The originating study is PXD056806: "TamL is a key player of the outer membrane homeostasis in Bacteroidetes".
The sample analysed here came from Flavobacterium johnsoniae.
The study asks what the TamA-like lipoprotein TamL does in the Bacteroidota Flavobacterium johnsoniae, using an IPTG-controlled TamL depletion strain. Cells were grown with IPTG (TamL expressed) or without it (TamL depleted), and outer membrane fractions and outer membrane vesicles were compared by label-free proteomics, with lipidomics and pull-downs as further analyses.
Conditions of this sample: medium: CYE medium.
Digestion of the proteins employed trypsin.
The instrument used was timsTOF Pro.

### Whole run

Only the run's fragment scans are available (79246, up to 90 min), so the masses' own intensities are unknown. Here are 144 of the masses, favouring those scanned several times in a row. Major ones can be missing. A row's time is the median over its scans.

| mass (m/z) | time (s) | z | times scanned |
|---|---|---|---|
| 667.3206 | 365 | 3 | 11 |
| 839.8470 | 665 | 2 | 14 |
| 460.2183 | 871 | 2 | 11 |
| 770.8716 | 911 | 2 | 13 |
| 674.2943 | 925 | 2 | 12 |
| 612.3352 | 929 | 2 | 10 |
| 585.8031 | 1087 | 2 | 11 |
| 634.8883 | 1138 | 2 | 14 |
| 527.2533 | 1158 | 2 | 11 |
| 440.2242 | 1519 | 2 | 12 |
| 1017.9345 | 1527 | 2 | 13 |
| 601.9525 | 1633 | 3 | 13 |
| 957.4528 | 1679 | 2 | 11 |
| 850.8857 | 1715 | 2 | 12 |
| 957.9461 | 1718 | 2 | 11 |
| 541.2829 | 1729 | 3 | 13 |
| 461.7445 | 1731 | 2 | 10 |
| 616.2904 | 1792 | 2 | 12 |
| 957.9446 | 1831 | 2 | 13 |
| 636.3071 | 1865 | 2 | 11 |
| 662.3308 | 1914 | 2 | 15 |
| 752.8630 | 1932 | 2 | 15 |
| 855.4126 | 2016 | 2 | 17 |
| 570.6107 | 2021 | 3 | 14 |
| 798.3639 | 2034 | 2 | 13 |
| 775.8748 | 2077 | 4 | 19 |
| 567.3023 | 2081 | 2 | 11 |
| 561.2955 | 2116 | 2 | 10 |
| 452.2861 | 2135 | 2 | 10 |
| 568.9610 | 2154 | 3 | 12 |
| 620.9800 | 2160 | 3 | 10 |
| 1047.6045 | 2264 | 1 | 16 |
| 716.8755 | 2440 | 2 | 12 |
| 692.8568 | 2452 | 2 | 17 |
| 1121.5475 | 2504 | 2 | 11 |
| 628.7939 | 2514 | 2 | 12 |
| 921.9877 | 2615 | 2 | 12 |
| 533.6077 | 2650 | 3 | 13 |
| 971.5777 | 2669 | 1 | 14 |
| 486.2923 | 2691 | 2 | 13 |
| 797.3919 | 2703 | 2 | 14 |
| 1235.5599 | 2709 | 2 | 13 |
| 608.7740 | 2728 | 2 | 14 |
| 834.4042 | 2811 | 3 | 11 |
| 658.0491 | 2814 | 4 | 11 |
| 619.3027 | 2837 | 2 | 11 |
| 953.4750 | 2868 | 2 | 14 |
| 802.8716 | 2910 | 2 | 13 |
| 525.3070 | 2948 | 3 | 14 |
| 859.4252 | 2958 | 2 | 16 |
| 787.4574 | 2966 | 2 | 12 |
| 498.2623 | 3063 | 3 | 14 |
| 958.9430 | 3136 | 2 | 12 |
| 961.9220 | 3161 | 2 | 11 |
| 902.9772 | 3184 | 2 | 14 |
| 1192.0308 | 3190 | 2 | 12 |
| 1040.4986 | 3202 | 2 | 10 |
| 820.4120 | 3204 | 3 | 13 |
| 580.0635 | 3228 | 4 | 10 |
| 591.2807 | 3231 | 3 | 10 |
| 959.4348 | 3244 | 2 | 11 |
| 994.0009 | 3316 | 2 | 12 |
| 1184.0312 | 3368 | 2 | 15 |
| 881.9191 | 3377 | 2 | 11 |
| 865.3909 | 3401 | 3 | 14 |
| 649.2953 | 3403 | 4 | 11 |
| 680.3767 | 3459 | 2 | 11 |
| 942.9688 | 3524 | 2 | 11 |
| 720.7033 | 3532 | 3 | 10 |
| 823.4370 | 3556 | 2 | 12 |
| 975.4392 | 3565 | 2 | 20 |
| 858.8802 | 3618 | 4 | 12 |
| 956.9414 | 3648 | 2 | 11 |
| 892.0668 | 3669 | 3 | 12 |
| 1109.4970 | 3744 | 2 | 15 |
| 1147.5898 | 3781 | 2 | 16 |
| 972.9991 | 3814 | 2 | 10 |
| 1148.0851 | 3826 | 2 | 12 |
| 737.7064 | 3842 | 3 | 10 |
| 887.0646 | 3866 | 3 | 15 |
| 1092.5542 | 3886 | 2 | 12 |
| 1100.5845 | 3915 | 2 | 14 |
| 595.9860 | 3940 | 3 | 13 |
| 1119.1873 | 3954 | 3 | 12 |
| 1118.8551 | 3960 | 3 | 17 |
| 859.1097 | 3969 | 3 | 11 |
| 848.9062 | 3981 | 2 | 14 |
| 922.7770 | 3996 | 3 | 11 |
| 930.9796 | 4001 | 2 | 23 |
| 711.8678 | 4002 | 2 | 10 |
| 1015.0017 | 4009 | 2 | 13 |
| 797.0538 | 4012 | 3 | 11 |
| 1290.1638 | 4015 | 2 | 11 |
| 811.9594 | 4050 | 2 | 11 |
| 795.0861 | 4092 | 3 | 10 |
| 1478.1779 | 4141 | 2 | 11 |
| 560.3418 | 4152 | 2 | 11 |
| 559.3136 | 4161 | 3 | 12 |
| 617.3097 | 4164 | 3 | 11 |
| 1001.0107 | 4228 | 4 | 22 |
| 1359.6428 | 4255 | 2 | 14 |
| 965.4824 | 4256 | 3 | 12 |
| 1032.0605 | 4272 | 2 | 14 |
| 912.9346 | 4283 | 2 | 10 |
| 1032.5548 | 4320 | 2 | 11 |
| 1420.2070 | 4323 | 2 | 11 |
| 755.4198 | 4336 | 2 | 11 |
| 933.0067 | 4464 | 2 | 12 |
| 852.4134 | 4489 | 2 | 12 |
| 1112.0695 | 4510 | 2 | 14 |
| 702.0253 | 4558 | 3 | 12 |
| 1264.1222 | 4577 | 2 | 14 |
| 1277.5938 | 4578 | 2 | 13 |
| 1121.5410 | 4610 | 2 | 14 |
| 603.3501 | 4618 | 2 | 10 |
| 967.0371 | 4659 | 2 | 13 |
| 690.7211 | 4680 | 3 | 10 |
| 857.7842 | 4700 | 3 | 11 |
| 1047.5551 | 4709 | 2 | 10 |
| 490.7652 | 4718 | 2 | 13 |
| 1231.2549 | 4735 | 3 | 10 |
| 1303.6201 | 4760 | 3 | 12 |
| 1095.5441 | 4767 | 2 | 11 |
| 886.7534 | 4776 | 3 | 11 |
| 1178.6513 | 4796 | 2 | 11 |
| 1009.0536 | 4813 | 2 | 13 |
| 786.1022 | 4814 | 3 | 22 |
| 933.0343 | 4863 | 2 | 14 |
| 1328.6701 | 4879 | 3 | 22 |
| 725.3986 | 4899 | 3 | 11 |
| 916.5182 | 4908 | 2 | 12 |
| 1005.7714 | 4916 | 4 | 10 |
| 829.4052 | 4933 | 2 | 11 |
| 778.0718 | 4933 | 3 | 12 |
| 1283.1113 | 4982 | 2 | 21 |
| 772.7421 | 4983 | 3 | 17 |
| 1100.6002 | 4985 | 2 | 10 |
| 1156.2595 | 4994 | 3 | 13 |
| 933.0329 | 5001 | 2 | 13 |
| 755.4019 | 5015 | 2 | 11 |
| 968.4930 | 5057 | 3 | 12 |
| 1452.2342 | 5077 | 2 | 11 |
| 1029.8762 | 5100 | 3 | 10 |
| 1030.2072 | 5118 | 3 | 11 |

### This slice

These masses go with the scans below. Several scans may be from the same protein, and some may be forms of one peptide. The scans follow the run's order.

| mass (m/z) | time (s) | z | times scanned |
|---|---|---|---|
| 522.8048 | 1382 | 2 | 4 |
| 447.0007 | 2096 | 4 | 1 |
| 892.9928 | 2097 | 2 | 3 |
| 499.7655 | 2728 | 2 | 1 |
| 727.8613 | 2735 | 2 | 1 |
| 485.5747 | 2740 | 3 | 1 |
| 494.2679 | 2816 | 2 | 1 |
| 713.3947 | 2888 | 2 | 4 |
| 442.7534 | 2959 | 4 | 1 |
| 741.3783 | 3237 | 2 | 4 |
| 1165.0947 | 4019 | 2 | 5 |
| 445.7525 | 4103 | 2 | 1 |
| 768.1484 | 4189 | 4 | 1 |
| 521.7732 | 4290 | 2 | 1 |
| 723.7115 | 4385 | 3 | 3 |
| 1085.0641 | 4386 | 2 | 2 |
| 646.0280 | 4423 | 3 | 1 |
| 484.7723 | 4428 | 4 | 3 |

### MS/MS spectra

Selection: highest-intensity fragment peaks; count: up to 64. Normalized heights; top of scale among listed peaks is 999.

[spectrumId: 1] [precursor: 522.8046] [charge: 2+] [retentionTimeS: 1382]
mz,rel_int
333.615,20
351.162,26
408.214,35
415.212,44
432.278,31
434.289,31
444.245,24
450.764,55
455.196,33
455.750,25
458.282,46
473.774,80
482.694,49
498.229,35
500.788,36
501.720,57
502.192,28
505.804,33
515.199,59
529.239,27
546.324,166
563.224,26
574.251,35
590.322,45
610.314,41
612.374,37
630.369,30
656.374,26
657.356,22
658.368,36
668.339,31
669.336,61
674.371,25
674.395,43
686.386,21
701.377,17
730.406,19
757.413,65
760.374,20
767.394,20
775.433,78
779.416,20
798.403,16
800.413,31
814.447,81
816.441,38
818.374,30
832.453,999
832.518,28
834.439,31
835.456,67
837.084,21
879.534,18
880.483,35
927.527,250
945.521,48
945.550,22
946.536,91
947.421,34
Possible identities:
#1 VLGTQNATLK	0.99
From: Multifunctional fusion protein (fabZ, A5FFU1)
Fragment matches: 432.278 y4; 546.324 y5 +N; 674.395 y6 +Q; 775.433 y7 +T; 832.453 y8 +G; 945.550 y9 +L; 656.374 y6-H2O; 657.356 y6-NH3; 757.413 y7-H2O; 814.447 y8-H2O; 408.214 y8-NH3^2; 927.527 y9-H2O; 767.394 b8-H2O; 880.483 b9-H2O

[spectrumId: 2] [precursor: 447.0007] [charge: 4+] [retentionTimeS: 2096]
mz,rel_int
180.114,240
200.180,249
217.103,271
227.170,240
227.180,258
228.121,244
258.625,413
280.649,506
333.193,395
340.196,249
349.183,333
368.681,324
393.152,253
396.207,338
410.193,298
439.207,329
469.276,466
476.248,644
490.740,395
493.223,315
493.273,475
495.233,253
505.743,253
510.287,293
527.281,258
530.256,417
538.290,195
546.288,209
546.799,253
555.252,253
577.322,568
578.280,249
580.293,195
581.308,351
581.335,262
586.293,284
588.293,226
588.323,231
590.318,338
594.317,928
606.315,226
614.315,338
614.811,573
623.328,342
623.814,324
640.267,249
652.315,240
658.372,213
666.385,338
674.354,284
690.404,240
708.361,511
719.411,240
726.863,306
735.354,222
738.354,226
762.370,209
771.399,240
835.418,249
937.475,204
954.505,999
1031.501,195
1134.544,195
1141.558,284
Possible identities:
#1 IIANKPGHFVNTQFAK	0.90
From: Multifunctional fusion protein (fabZ, A5FFU1)
Fragment matches: 493.273 y4; 594.317 y5 +T; 708.361 y6 +N; 954.505 y8 +FV; 546.288 y9^2 +H; 623.328 y11^2 +PG; 227.180 b2 +II; 476.248 y4-NH3; 937.475 y8-NH3; 614.315 y11-H2O^2; 614.811 y11-NH3^2; 771.399 y14-NH3^2; 340.196 internal-NKP; 439.207 internal-PGHF

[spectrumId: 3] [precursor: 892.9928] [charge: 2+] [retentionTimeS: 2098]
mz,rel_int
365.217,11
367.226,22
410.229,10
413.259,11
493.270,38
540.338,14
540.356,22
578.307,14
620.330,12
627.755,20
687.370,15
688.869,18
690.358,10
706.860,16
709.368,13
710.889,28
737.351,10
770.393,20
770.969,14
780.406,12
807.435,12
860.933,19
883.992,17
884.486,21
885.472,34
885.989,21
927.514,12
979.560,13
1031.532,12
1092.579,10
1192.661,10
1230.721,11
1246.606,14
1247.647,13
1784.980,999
Possible identities:
#1 IIANKPGHFVNTQFAK	0.90
From: Multifunctional fusion protein (fabZ, A5FFU1)
Fragment matches: 365.217 y3 +FAK; 493.270 y4 +Q; 807.435 y7 +VNT; 687.370 y12^2; 540.356 b5; 710.889 b13^2; 690.358 y6-H2O; 883.992 prec-H2O^2; 884.486 prec-NH3^2; 1784.980 prec

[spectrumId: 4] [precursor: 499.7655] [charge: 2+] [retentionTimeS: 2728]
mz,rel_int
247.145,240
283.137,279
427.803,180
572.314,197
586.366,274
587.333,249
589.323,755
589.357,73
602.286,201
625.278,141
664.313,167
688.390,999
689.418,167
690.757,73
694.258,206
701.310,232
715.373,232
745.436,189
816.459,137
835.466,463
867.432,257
Possible identities:
#1 YFVEAIEK	0.90
From: Multifunctional fusion protein (fabZ, A5FFU1)
Fragment matches: 589.323 y5; 688.390 y6 +V; 835.466 y7 +F

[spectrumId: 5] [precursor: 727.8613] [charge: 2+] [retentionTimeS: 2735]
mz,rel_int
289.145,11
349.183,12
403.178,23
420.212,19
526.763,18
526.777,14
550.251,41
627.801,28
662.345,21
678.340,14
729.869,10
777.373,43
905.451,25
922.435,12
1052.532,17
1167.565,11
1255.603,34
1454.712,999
Possible identities:
#1 SLSDFKDEIASSR	0.99
From: Multifunctional fusion protein (fabZ, A5FFU1)
Fragment matches: 349.183 y3 +SSR; 420.212 y4 +A; 662.345 y6 +EI; 777.373 y7 +D; 905.451 y8 +K; 1052.532 y9 +F; 526.777 y9^2; 1167.565 y10 +D; 627.801 y11^2 +S; 403.178 b4; 550.251 b5 +F; 678.340 b6 +K; 1454.712 prec

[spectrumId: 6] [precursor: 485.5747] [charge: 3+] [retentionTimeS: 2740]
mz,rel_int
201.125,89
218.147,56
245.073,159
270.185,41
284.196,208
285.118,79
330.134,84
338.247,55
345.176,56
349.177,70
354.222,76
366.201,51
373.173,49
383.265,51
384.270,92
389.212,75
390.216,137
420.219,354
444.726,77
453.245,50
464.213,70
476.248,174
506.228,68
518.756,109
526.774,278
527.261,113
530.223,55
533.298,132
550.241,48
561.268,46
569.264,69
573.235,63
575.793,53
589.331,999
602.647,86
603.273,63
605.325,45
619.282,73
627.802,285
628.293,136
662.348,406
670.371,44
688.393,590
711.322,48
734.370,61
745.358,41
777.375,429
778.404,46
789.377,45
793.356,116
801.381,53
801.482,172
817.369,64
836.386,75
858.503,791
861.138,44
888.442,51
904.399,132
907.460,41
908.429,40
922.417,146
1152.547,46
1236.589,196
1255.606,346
The same neutral mass as scan 5, in a different charge state and at about the same time. Shared peaks include that scan's b5, y3, y4, y6, y7, y9^2 and y11^2.
Possible identities:
#1 SLSDFKDEIASSR	0.99
From: Multifunctional fusion protein (fabZ, A5FFU1)
Fragment matches: 349.177 y3 +SSR; 420.219 y4 +A; 533.298 y5 +I; 662.348 y6 +E; 777.375 y7 +D; 453.245 y8^2 +K; 526.774 y9^2 +F; 627.802 y11^2 +SD; 201.125 b2 +SL; 550.241 b5 +SDF; 922.417 b8 +KDE; 888.442 y8-NH3; 444.726 y8-NH3^2; 1236.589 y11-H2O; 619.282 y11-NH3^2; 904.399 b8-H2O; 373.173 internal-KDE; 506.228 internal-DFKD
Probably mixed in: IGLVLSGGGAK [z=2] - 284.196 b3; 383.265 b4; 389.212 y5; 476.248 y6; 589.331 y7; 801.482 y9; 858.503 y10

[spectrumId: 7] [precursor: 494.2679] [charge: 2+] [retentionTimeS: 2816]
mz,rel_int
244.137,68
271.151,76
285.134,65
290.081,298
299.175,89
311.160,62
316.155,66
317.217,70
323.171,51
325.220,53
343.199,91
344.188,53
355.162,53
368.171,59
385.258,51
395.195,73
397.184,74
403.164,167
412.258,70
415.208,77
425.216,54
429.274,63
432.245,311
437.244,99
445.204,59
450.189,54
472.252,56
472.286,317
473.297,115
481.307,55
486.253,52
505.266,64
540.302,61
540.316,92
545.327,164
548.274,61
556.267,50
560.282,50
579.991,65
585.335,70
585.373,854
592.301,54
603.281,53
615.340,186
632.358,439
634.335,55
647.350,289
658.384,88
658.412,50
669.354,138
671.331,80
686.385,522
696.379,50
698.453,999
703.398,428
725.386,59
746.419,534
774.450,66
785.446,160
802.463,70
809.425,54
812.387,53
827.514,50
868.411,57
Possible identities:
#1 C[Carbamidomethyl]ELISPIR	0.99
From: Multifunctional fusion protein (fabZ, A5FFU1)
Fragment matches: 385.258 y3 +PIR; 472.286 y4 +S; 585.373 y5 +I; 698.453 y6 +L; 827.514 y7 +E; 290.081 b2 +C[Carbamidomethyl]E; 403.164 b3 +L; 603.281 b5 +IS

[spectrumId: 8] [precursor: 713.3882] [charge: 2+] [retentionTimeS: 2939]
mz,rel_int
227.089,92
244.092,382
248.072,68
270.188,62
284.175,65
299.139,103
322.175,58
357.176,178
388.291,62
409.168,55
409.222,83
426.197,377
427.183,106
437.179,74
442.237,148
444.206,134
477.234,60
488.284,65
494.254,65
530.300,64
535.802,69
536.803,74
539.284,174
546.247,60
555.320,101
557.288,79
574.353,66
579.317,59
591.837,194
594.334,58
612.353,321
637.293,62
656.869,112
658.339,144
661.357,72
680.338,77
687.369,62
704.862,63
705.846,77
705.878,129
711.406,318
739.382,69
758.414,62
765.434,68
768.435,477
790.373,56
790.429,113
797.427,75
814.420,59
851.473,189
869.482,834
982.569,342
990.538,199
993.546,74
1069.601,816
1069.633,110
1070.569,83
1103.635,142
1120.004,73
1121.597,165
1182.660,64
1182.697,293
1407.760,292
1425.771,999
Possible identities:
#1 NEISLTGVGLHTGK	0.99
From: Multifunctional fusion protein (fabZ, A5FFU1)
Fragment matches: 442.237 y4; 555.320 y5 +L; 612.353 y6 +G; 711.406 y7 +V; 768.435 y8 +G; 869.482 y9 +T; 982.569 y10 +L; 1069.601 y11 +S; 1182.697 y12 +I; 591.837 y12^2; 244.092 b2 +NE; 357.176 b3 +I; 444.206 b4 +S; 557.288 b5 +L; 658.339 b6 +T; 814.420 b8 +GV; 1121.597 b11 +GLH; 594.334 y6-H2O; 851.473 y9-H2O; 426.197 b4-H2O; 427.183 b4-NH3; 539.284 b5-H2O; 704.862 prec-NH3^2; 1425.771 prec
Probably mixed in: C[Carbamidomethyl]YISLESADKLK [z=2] - 388.291 y3; 574.353 y5; 790.429 y7; 990.538 y9

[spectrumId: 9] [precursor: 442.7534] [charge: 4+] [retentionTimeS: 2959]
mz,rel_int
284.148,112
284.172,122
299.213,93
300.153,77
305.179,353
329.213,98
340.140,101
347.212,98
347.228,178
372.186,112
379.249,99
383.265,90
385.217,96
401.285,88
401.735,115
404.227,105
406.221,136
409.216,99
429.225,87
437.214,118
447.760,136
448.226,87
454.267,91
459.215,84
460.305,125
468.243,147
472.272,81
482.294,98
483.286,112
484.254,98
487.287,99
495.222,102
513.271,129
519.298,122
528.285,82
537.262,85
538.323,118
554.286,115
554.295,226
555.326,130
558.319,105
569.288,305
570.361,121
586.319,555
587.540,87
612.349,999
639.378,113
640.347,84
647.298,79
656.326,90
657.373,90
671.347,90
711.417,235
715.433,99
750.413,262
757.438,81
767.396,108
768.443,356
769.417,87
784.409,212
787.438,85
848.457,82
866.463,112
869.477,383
Relative to scan 8, the neutral mass is about 342.22 Da heavier. The peaks in common include that scan's y5, y6, y7, y8 and y9. Shifted by that mass: scan 8's b2 to 586.319 (b5 here).
Possible identities:
#1 TIKNEISLTGVGLHTGK	0.90
From: Multifunctional fusion protein (fabZ, A5FFU1)
Fragment matches: 305.179 y3 +TGK; 555.326 y5 +LH; 612.349 y6 +G; 711.417 y7 +V; 768.443 y8 +G; 869.477 y9 +T; 586.319 b5; 347.212 y7-H2O^2; 569.288 b5-NH3; 769.417 b7-NH3; 372.186 internal-KNE

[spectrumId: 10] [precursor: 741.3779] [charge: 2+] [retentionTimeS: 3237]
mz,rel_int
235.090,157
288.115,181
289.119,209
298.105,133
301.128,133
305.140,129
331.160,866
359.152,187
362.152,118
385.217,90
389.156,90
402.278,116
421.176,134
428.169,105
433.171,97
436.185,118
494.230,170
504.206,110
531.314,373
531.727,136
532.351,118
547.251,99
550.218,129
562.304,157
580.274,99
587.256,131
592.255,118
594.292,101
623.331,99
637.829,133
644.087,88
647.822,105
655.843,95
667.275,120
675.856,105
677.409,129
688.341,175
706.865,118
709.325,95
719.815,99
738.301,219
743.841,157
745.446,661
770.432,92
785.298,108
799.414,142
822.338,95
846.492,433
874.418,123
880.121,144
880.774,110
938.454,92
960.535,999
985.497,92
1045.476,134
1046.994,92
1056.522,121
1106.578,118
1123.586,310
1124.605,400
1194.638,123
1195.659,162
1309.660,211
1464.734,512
Possible identities:
#1 ATDAYNTTIEAIAK	0.99
From: Hypothetical lipoprotein (Fjoh_0820, A5FLS2)
Fragment matches: 531.314 y5; 745.446 y7 +TI; 846.492 y8 +T; 960.535 y9 +N; 1123.586 y10 +Y; 562.304 y10^2; 1194.638 y11 +A; 1309.660 y12 +D; 288.115 b3 +ATD; 359.152 b4 +A; 1106.578 y10-NH3; 504.206 b5-H2O; 331.160 a4

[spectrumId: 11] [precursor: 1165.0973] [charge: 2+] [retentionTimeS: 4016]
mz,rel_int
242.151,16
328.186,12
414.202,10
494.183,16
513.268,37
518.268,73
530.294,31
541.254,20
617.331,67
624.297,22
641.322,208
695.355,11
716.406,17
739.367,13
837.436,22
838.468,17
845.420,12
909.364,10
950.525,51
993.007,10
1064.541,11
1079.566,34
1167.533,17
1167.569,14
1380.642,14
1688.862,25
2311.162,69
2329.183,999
Possible identities:
#1 VDLQGQPVIEADANYVVNTQR	0.99
From: Multifunctional fusion protein (fabZ, A5FFU1)
Fragment matches: 518.268 y4; 617.331 y5 +V; 716.406 y6 +V; 1064.541 y9 +ANY; 1688.862 y15; 328.186 b3 +VDL; 513.268 b5 +QG; 641.322 b6 +Q; 837.436 b8 +PV; 950.525 b9 +I; 1079.566 b10 +E; 993.007 y18-NH3^2; 624.297 b6-NH3

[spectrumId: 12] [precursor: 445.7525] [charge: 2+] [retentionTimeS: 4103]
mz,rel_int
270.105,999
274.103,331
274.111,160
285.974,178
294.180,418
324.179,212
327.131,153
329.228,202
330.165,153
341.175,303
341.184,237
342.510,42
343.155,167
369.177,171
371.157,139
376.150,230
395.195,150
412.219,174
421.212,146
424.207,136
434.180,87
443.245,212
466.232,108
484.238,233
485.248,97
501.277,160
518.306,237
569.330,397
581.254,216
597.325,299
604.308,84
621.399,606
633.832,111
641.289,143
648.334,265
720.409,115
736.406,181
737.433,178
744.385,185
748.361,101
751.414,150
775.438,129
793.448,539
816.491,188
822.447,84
Possible identities:
#1 PGDTLIFK	0.98
From: Multifunctional fusion protein (fabZ, A5FFU1)
Fragment matches: 294.180 y2 +FK; 621.399 y5 +TLI; 793.448 y7 +GD; 270.105 b3 +PGD; 371.157 b4 +T; 484.238 b5 +L; 597.325 b6 +I; 744.385 b7 +F; 775.438 y7-H2O; 466.232 b5-H2O; 569.330 a6; 274.103 internal-GDT; 330.165 internal-DTL

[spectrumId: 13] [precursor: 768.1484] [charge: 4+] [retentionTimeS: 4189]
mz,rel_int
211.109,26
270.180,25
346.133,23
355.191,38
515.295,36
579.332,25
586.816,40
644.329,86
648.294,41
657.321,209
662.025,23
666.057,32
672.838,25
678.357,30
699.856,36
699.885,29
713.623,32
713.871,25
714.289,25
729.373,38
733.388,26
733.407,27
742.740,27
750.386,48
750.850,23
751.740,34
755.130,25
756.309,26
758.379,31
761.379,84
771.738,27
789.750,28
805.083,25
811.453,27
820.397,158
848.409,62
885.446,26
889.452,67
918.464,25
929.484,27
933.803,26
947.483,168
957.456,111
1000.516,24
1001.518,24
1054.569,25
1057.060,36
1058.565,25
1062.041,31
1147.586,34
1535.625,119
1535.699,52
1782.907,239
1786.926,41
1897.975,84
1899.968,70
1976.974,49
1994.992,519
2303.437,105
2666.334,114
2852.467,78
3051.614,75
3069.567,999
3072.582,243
Possible identities:
#1 AFGKDEISVKPN[Deamidated]GVLDNLTLHYPNEAAR	0.99
From: Multifunctional fusion protein (fabZ, A5FFU1)
Fragment matches: 657.321 y6; 820.397 y7 +Y; 957.456 y8 +H; 699.856 y12^2; 1782.907 y16; 1994.992 y18 +PN[Deamidated]; 1062.041 y19^2 +K; 2666.334 y24; 889.452 y24^3; 750.386 y27^4 +FGK; 648.294 b6; 761.379 b7 +I; 848.409 b8 +S; 947.483 b9 +V; 586.816 b11^2 +KP; 644.329 b12^2 +N[Deamidated]; 672.838 b13^2 +G; 1000.516 b19^2; 1057.060 b20^2 +L; 805.083 b22^3 +HY; 918.464 b25^3 +PNE; 1976.974 y18-H2O; 929.484 b9-H2O; 1058.565 b10-NH3; 713.871 b14-NH3^2; 733.388 a7; 3069.567 prec; 270.180 internal-GVL

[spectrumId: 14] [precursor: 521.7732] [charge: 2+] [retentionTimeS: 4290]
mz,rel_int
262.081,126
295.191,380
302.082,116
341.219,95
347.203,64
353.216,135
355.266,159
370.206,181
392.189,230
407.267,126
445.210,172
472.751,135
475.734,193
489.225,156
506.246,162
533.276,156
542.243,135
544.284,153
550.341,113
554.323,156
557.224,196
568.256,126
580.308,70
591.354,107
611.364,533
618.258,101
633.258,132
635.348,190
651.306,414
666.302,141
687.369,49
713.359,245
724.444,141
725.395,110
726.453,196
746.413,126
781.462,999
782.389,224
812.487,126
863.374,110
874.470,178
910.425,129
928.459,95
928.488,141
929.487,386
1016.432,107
Possible identities:
#1 NM[Oxidation]GLGFLFK	0.99
From: DUF6787 domain-containing protein (SAMN05444388_105201, A0A1M5P1E3)
Fragment matches: 407.267 y3 +LFK; 554.323 y4 +F; 611.364 y5 +G; 724.444 y6 +L; 781.462 y7 +G; 928.488 y8 +M[Oxidation]; 262.081 b2 +NM[Oxidation]; 302.082 b3-NH3

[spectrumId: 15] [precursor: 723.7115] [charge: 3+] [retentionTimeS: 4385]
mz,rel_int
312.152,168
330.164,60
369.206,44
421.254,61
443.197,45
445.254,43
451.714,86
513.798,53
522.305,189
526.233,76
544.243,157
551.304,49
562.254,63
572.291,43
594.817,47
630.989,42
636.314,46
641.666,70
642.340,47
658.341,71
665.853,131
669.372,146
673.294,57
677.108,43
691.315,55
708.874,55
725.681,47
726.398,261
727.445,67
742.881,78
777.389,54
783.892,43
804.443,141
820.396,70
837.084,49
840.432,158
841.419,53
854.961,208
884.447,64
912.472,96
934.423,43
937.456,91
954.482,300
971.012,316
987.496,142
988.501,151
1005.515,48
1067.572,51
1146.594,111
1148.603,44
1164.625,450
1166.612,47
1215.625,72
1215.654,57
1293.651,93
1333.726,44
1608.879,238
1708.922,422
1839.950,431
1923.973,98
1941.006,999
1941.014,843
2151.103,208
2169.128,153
Possible identities:
#1 EVTMTFKPAPINNGFTFVR	0.99
From: Multifunctional fusion protein (fabZ, A5FFU1)
Fragment matches: 421.254 y3 +FVR; 522.305 y4 +T; 669.372 y5 +F; 726.398 y6 +G; 840.432 y7 +N; 954.482 y8 +N; 1067.572 y9 +I; 1164.625 y10 +P; 804.443 y14^2; 1708.922 y15 +T; 854.961 y15^2; 1839.950 y16 +M; 1941.006 y17 +T; 971.012 y17^2; 330.164 b3 +EVT; 562.254 b5 +MT; 1005.515 b9; 1215.654 b11 +PI; 937.456 y8-NH3; 1146.594 y10-H2O; 658.341 y12-NH3^2; 1923.973 y17-NH3; 312.152 b3-H2O; 443.197 b4-H2O; 544.243 b5-H2O; 691.315 b6-H2O; 820.396 b7-NH3; 987.496 b9-H2O; 2169.128 prec; 988.501 b9-H2O+i

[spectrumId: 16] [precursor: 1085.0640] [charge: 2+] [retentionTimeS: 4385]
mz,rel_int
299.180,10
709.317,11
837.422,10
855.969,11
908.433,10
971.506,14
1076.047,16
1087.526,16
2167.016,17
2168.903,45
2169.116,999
Possible identities:
#1 EVTMTFKPAPINNGFTFVR	0.60
From: Multifunctional fusion protein (fabZ, A5FFU1), if the peptide is right
Fragment matches: 709.317 b6; 837.422 b7 +K; 1076.047 prec-H2O^2; 2169.116 prec

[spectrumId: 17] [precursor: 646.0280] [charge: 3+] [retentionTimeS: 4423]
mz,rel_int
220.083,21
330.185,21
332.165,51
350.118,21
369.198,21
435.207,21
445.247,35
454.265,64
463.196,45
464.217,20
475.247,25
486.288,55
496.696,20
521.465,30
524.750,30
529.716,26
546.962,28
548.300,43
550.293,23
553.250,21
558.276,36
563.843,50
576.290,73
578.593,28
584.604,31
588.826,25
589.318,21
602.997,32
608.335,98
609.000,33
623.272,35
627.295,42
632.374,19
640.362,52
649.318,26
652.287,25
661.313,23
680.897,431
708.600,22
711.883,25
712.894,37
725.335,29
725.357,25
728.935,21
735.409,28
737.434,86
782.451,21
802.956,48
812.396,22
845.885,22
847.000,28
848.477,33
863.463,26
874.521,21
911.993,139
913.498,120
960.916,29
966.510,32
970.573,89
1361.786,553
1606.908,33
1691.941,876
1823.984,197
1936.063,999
Possible identities:
#1 IMSMLPHRPPFLLIDR	0.99
From: Multifunctional fusion protein (fabZ, A5FFU1)
Fragment matches: 970.573 y8; 563.843 y9^2 +R; 632.374 y10^2 +H; 680.897 y11^2 +P; 737.434 y12^2 +L; 802.956 y13^2 +M; 1691.941 y14 +S; 911.993 y15^2 +M; 608.335 y15^3; 332.165 b3 +IMS; 463.196 b4 +M; 576.290 b5 +L; 966.510 b8 +PHR; 728.935 y12-NH3^2; 558.276 b5-H2O; 475.247 b8-NH3^2; 435.207 a4; 640.362 prec-NH3^3; 1936.063 prec; 350.118 internal-MSM

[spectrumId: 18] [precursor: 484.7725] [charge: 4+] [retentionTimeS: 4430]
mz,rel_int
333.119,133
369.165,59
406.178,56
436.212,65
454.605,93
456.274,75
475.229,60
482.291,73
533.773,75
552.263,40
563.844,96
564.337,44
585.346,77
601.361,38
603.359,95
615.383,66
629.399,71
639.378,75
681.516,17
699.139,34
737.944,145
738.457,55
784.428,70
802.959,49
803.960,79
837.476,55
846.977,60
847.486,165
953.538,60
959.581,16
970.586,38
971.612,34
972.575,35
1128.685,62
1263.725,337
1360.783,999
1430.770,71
Same neutral mass as scan 17, in a different charge state and at about the same time. Recurring here: that scan's y8, y9^2 and y13^2.
Possible identities:
#1 IMSMLPHRPPFLLIDR	0.90
From: Multifunctional fusion protein (fabZ, A5FFU1)
Fragment matches: 629.399 y5; 970.586 y8 +PPF; 563.844 y9^2 +R; 1263.725 y10 +H; 1360.783 y11 +P; 802.959 y13^2 +ML; 953.538 y8-NH3; 837.476 y14-H2O^2

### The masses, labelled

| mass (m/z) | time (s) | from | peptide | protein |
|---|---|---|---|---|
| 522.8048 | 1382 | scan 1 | VLGTQNATLK | fabZ |
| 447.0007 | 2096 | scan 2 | IIANKPGHFVNTQFAK | fabZ |
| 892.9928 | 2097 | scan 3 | IIANKPGHFVNTQFAK | fabZ |
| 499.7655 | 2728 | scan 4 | YFVEAIEK | fabZ |
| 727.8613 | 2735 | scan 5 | SLSDFKDEIASSR | fabZ |
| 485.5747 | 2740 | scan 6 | SLSDFKDEIASSR | fabZ |
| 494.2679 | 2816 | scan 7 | C[Carbamidomethyl]ELISPIR | fabZ |
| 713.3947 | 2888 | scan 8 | NEISLTGVGLHTGK | fabZ |
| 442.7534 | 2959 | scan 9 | TIKNEISLTGVGLHTGK | fabZ |
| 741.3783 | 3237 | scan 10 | ATDAYNTTIEAIAK | Hypothetical lipoprotein (A5FLS2) |
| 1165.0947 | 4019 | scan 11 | VDLQGQPVIEADANYVVNTQR | fabZ |
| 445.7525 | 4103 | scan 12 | PGDTLIFK | fabZ |
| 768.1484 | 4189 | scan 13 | AFGKDEISVKPN[Deamidated]GVLDNLTLHYPNEAAR | fabZ |
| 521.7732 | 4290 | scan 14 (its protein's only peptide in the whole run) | NM[Oxidation]GLGFLFK | DUF6787 domain-containing protein (A0A1M5P1E3) (rests on one peptide) |
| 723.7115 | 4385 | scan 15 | EVTMTFKPAPINNGFTFVR | fabZ |
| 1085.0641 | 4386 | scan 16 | EVTMTFKPAPINNGFTFVR (uncertain) | fabZ, if the peptide is right |
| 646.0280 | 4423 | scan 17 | IMSMLPHRPPFLLIDR | fabZ |
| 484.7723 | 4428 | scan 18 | IMSMLPHRPPFLLIDR | fabZ |

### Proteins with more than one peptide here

- Scans 1, 2, 3, 4, 5, 6, 7, 8, 9, 11, 12, 13, 15, 17 and 18: 12 peptides of Multifunctional fusion protein (fabZ, A5FFU1). These scans cover residues 9-65, 112-119, 169-191, 235-262, 283-298, 328-343 and 420-435 of its 465 residues. Scan 16 may belong here too.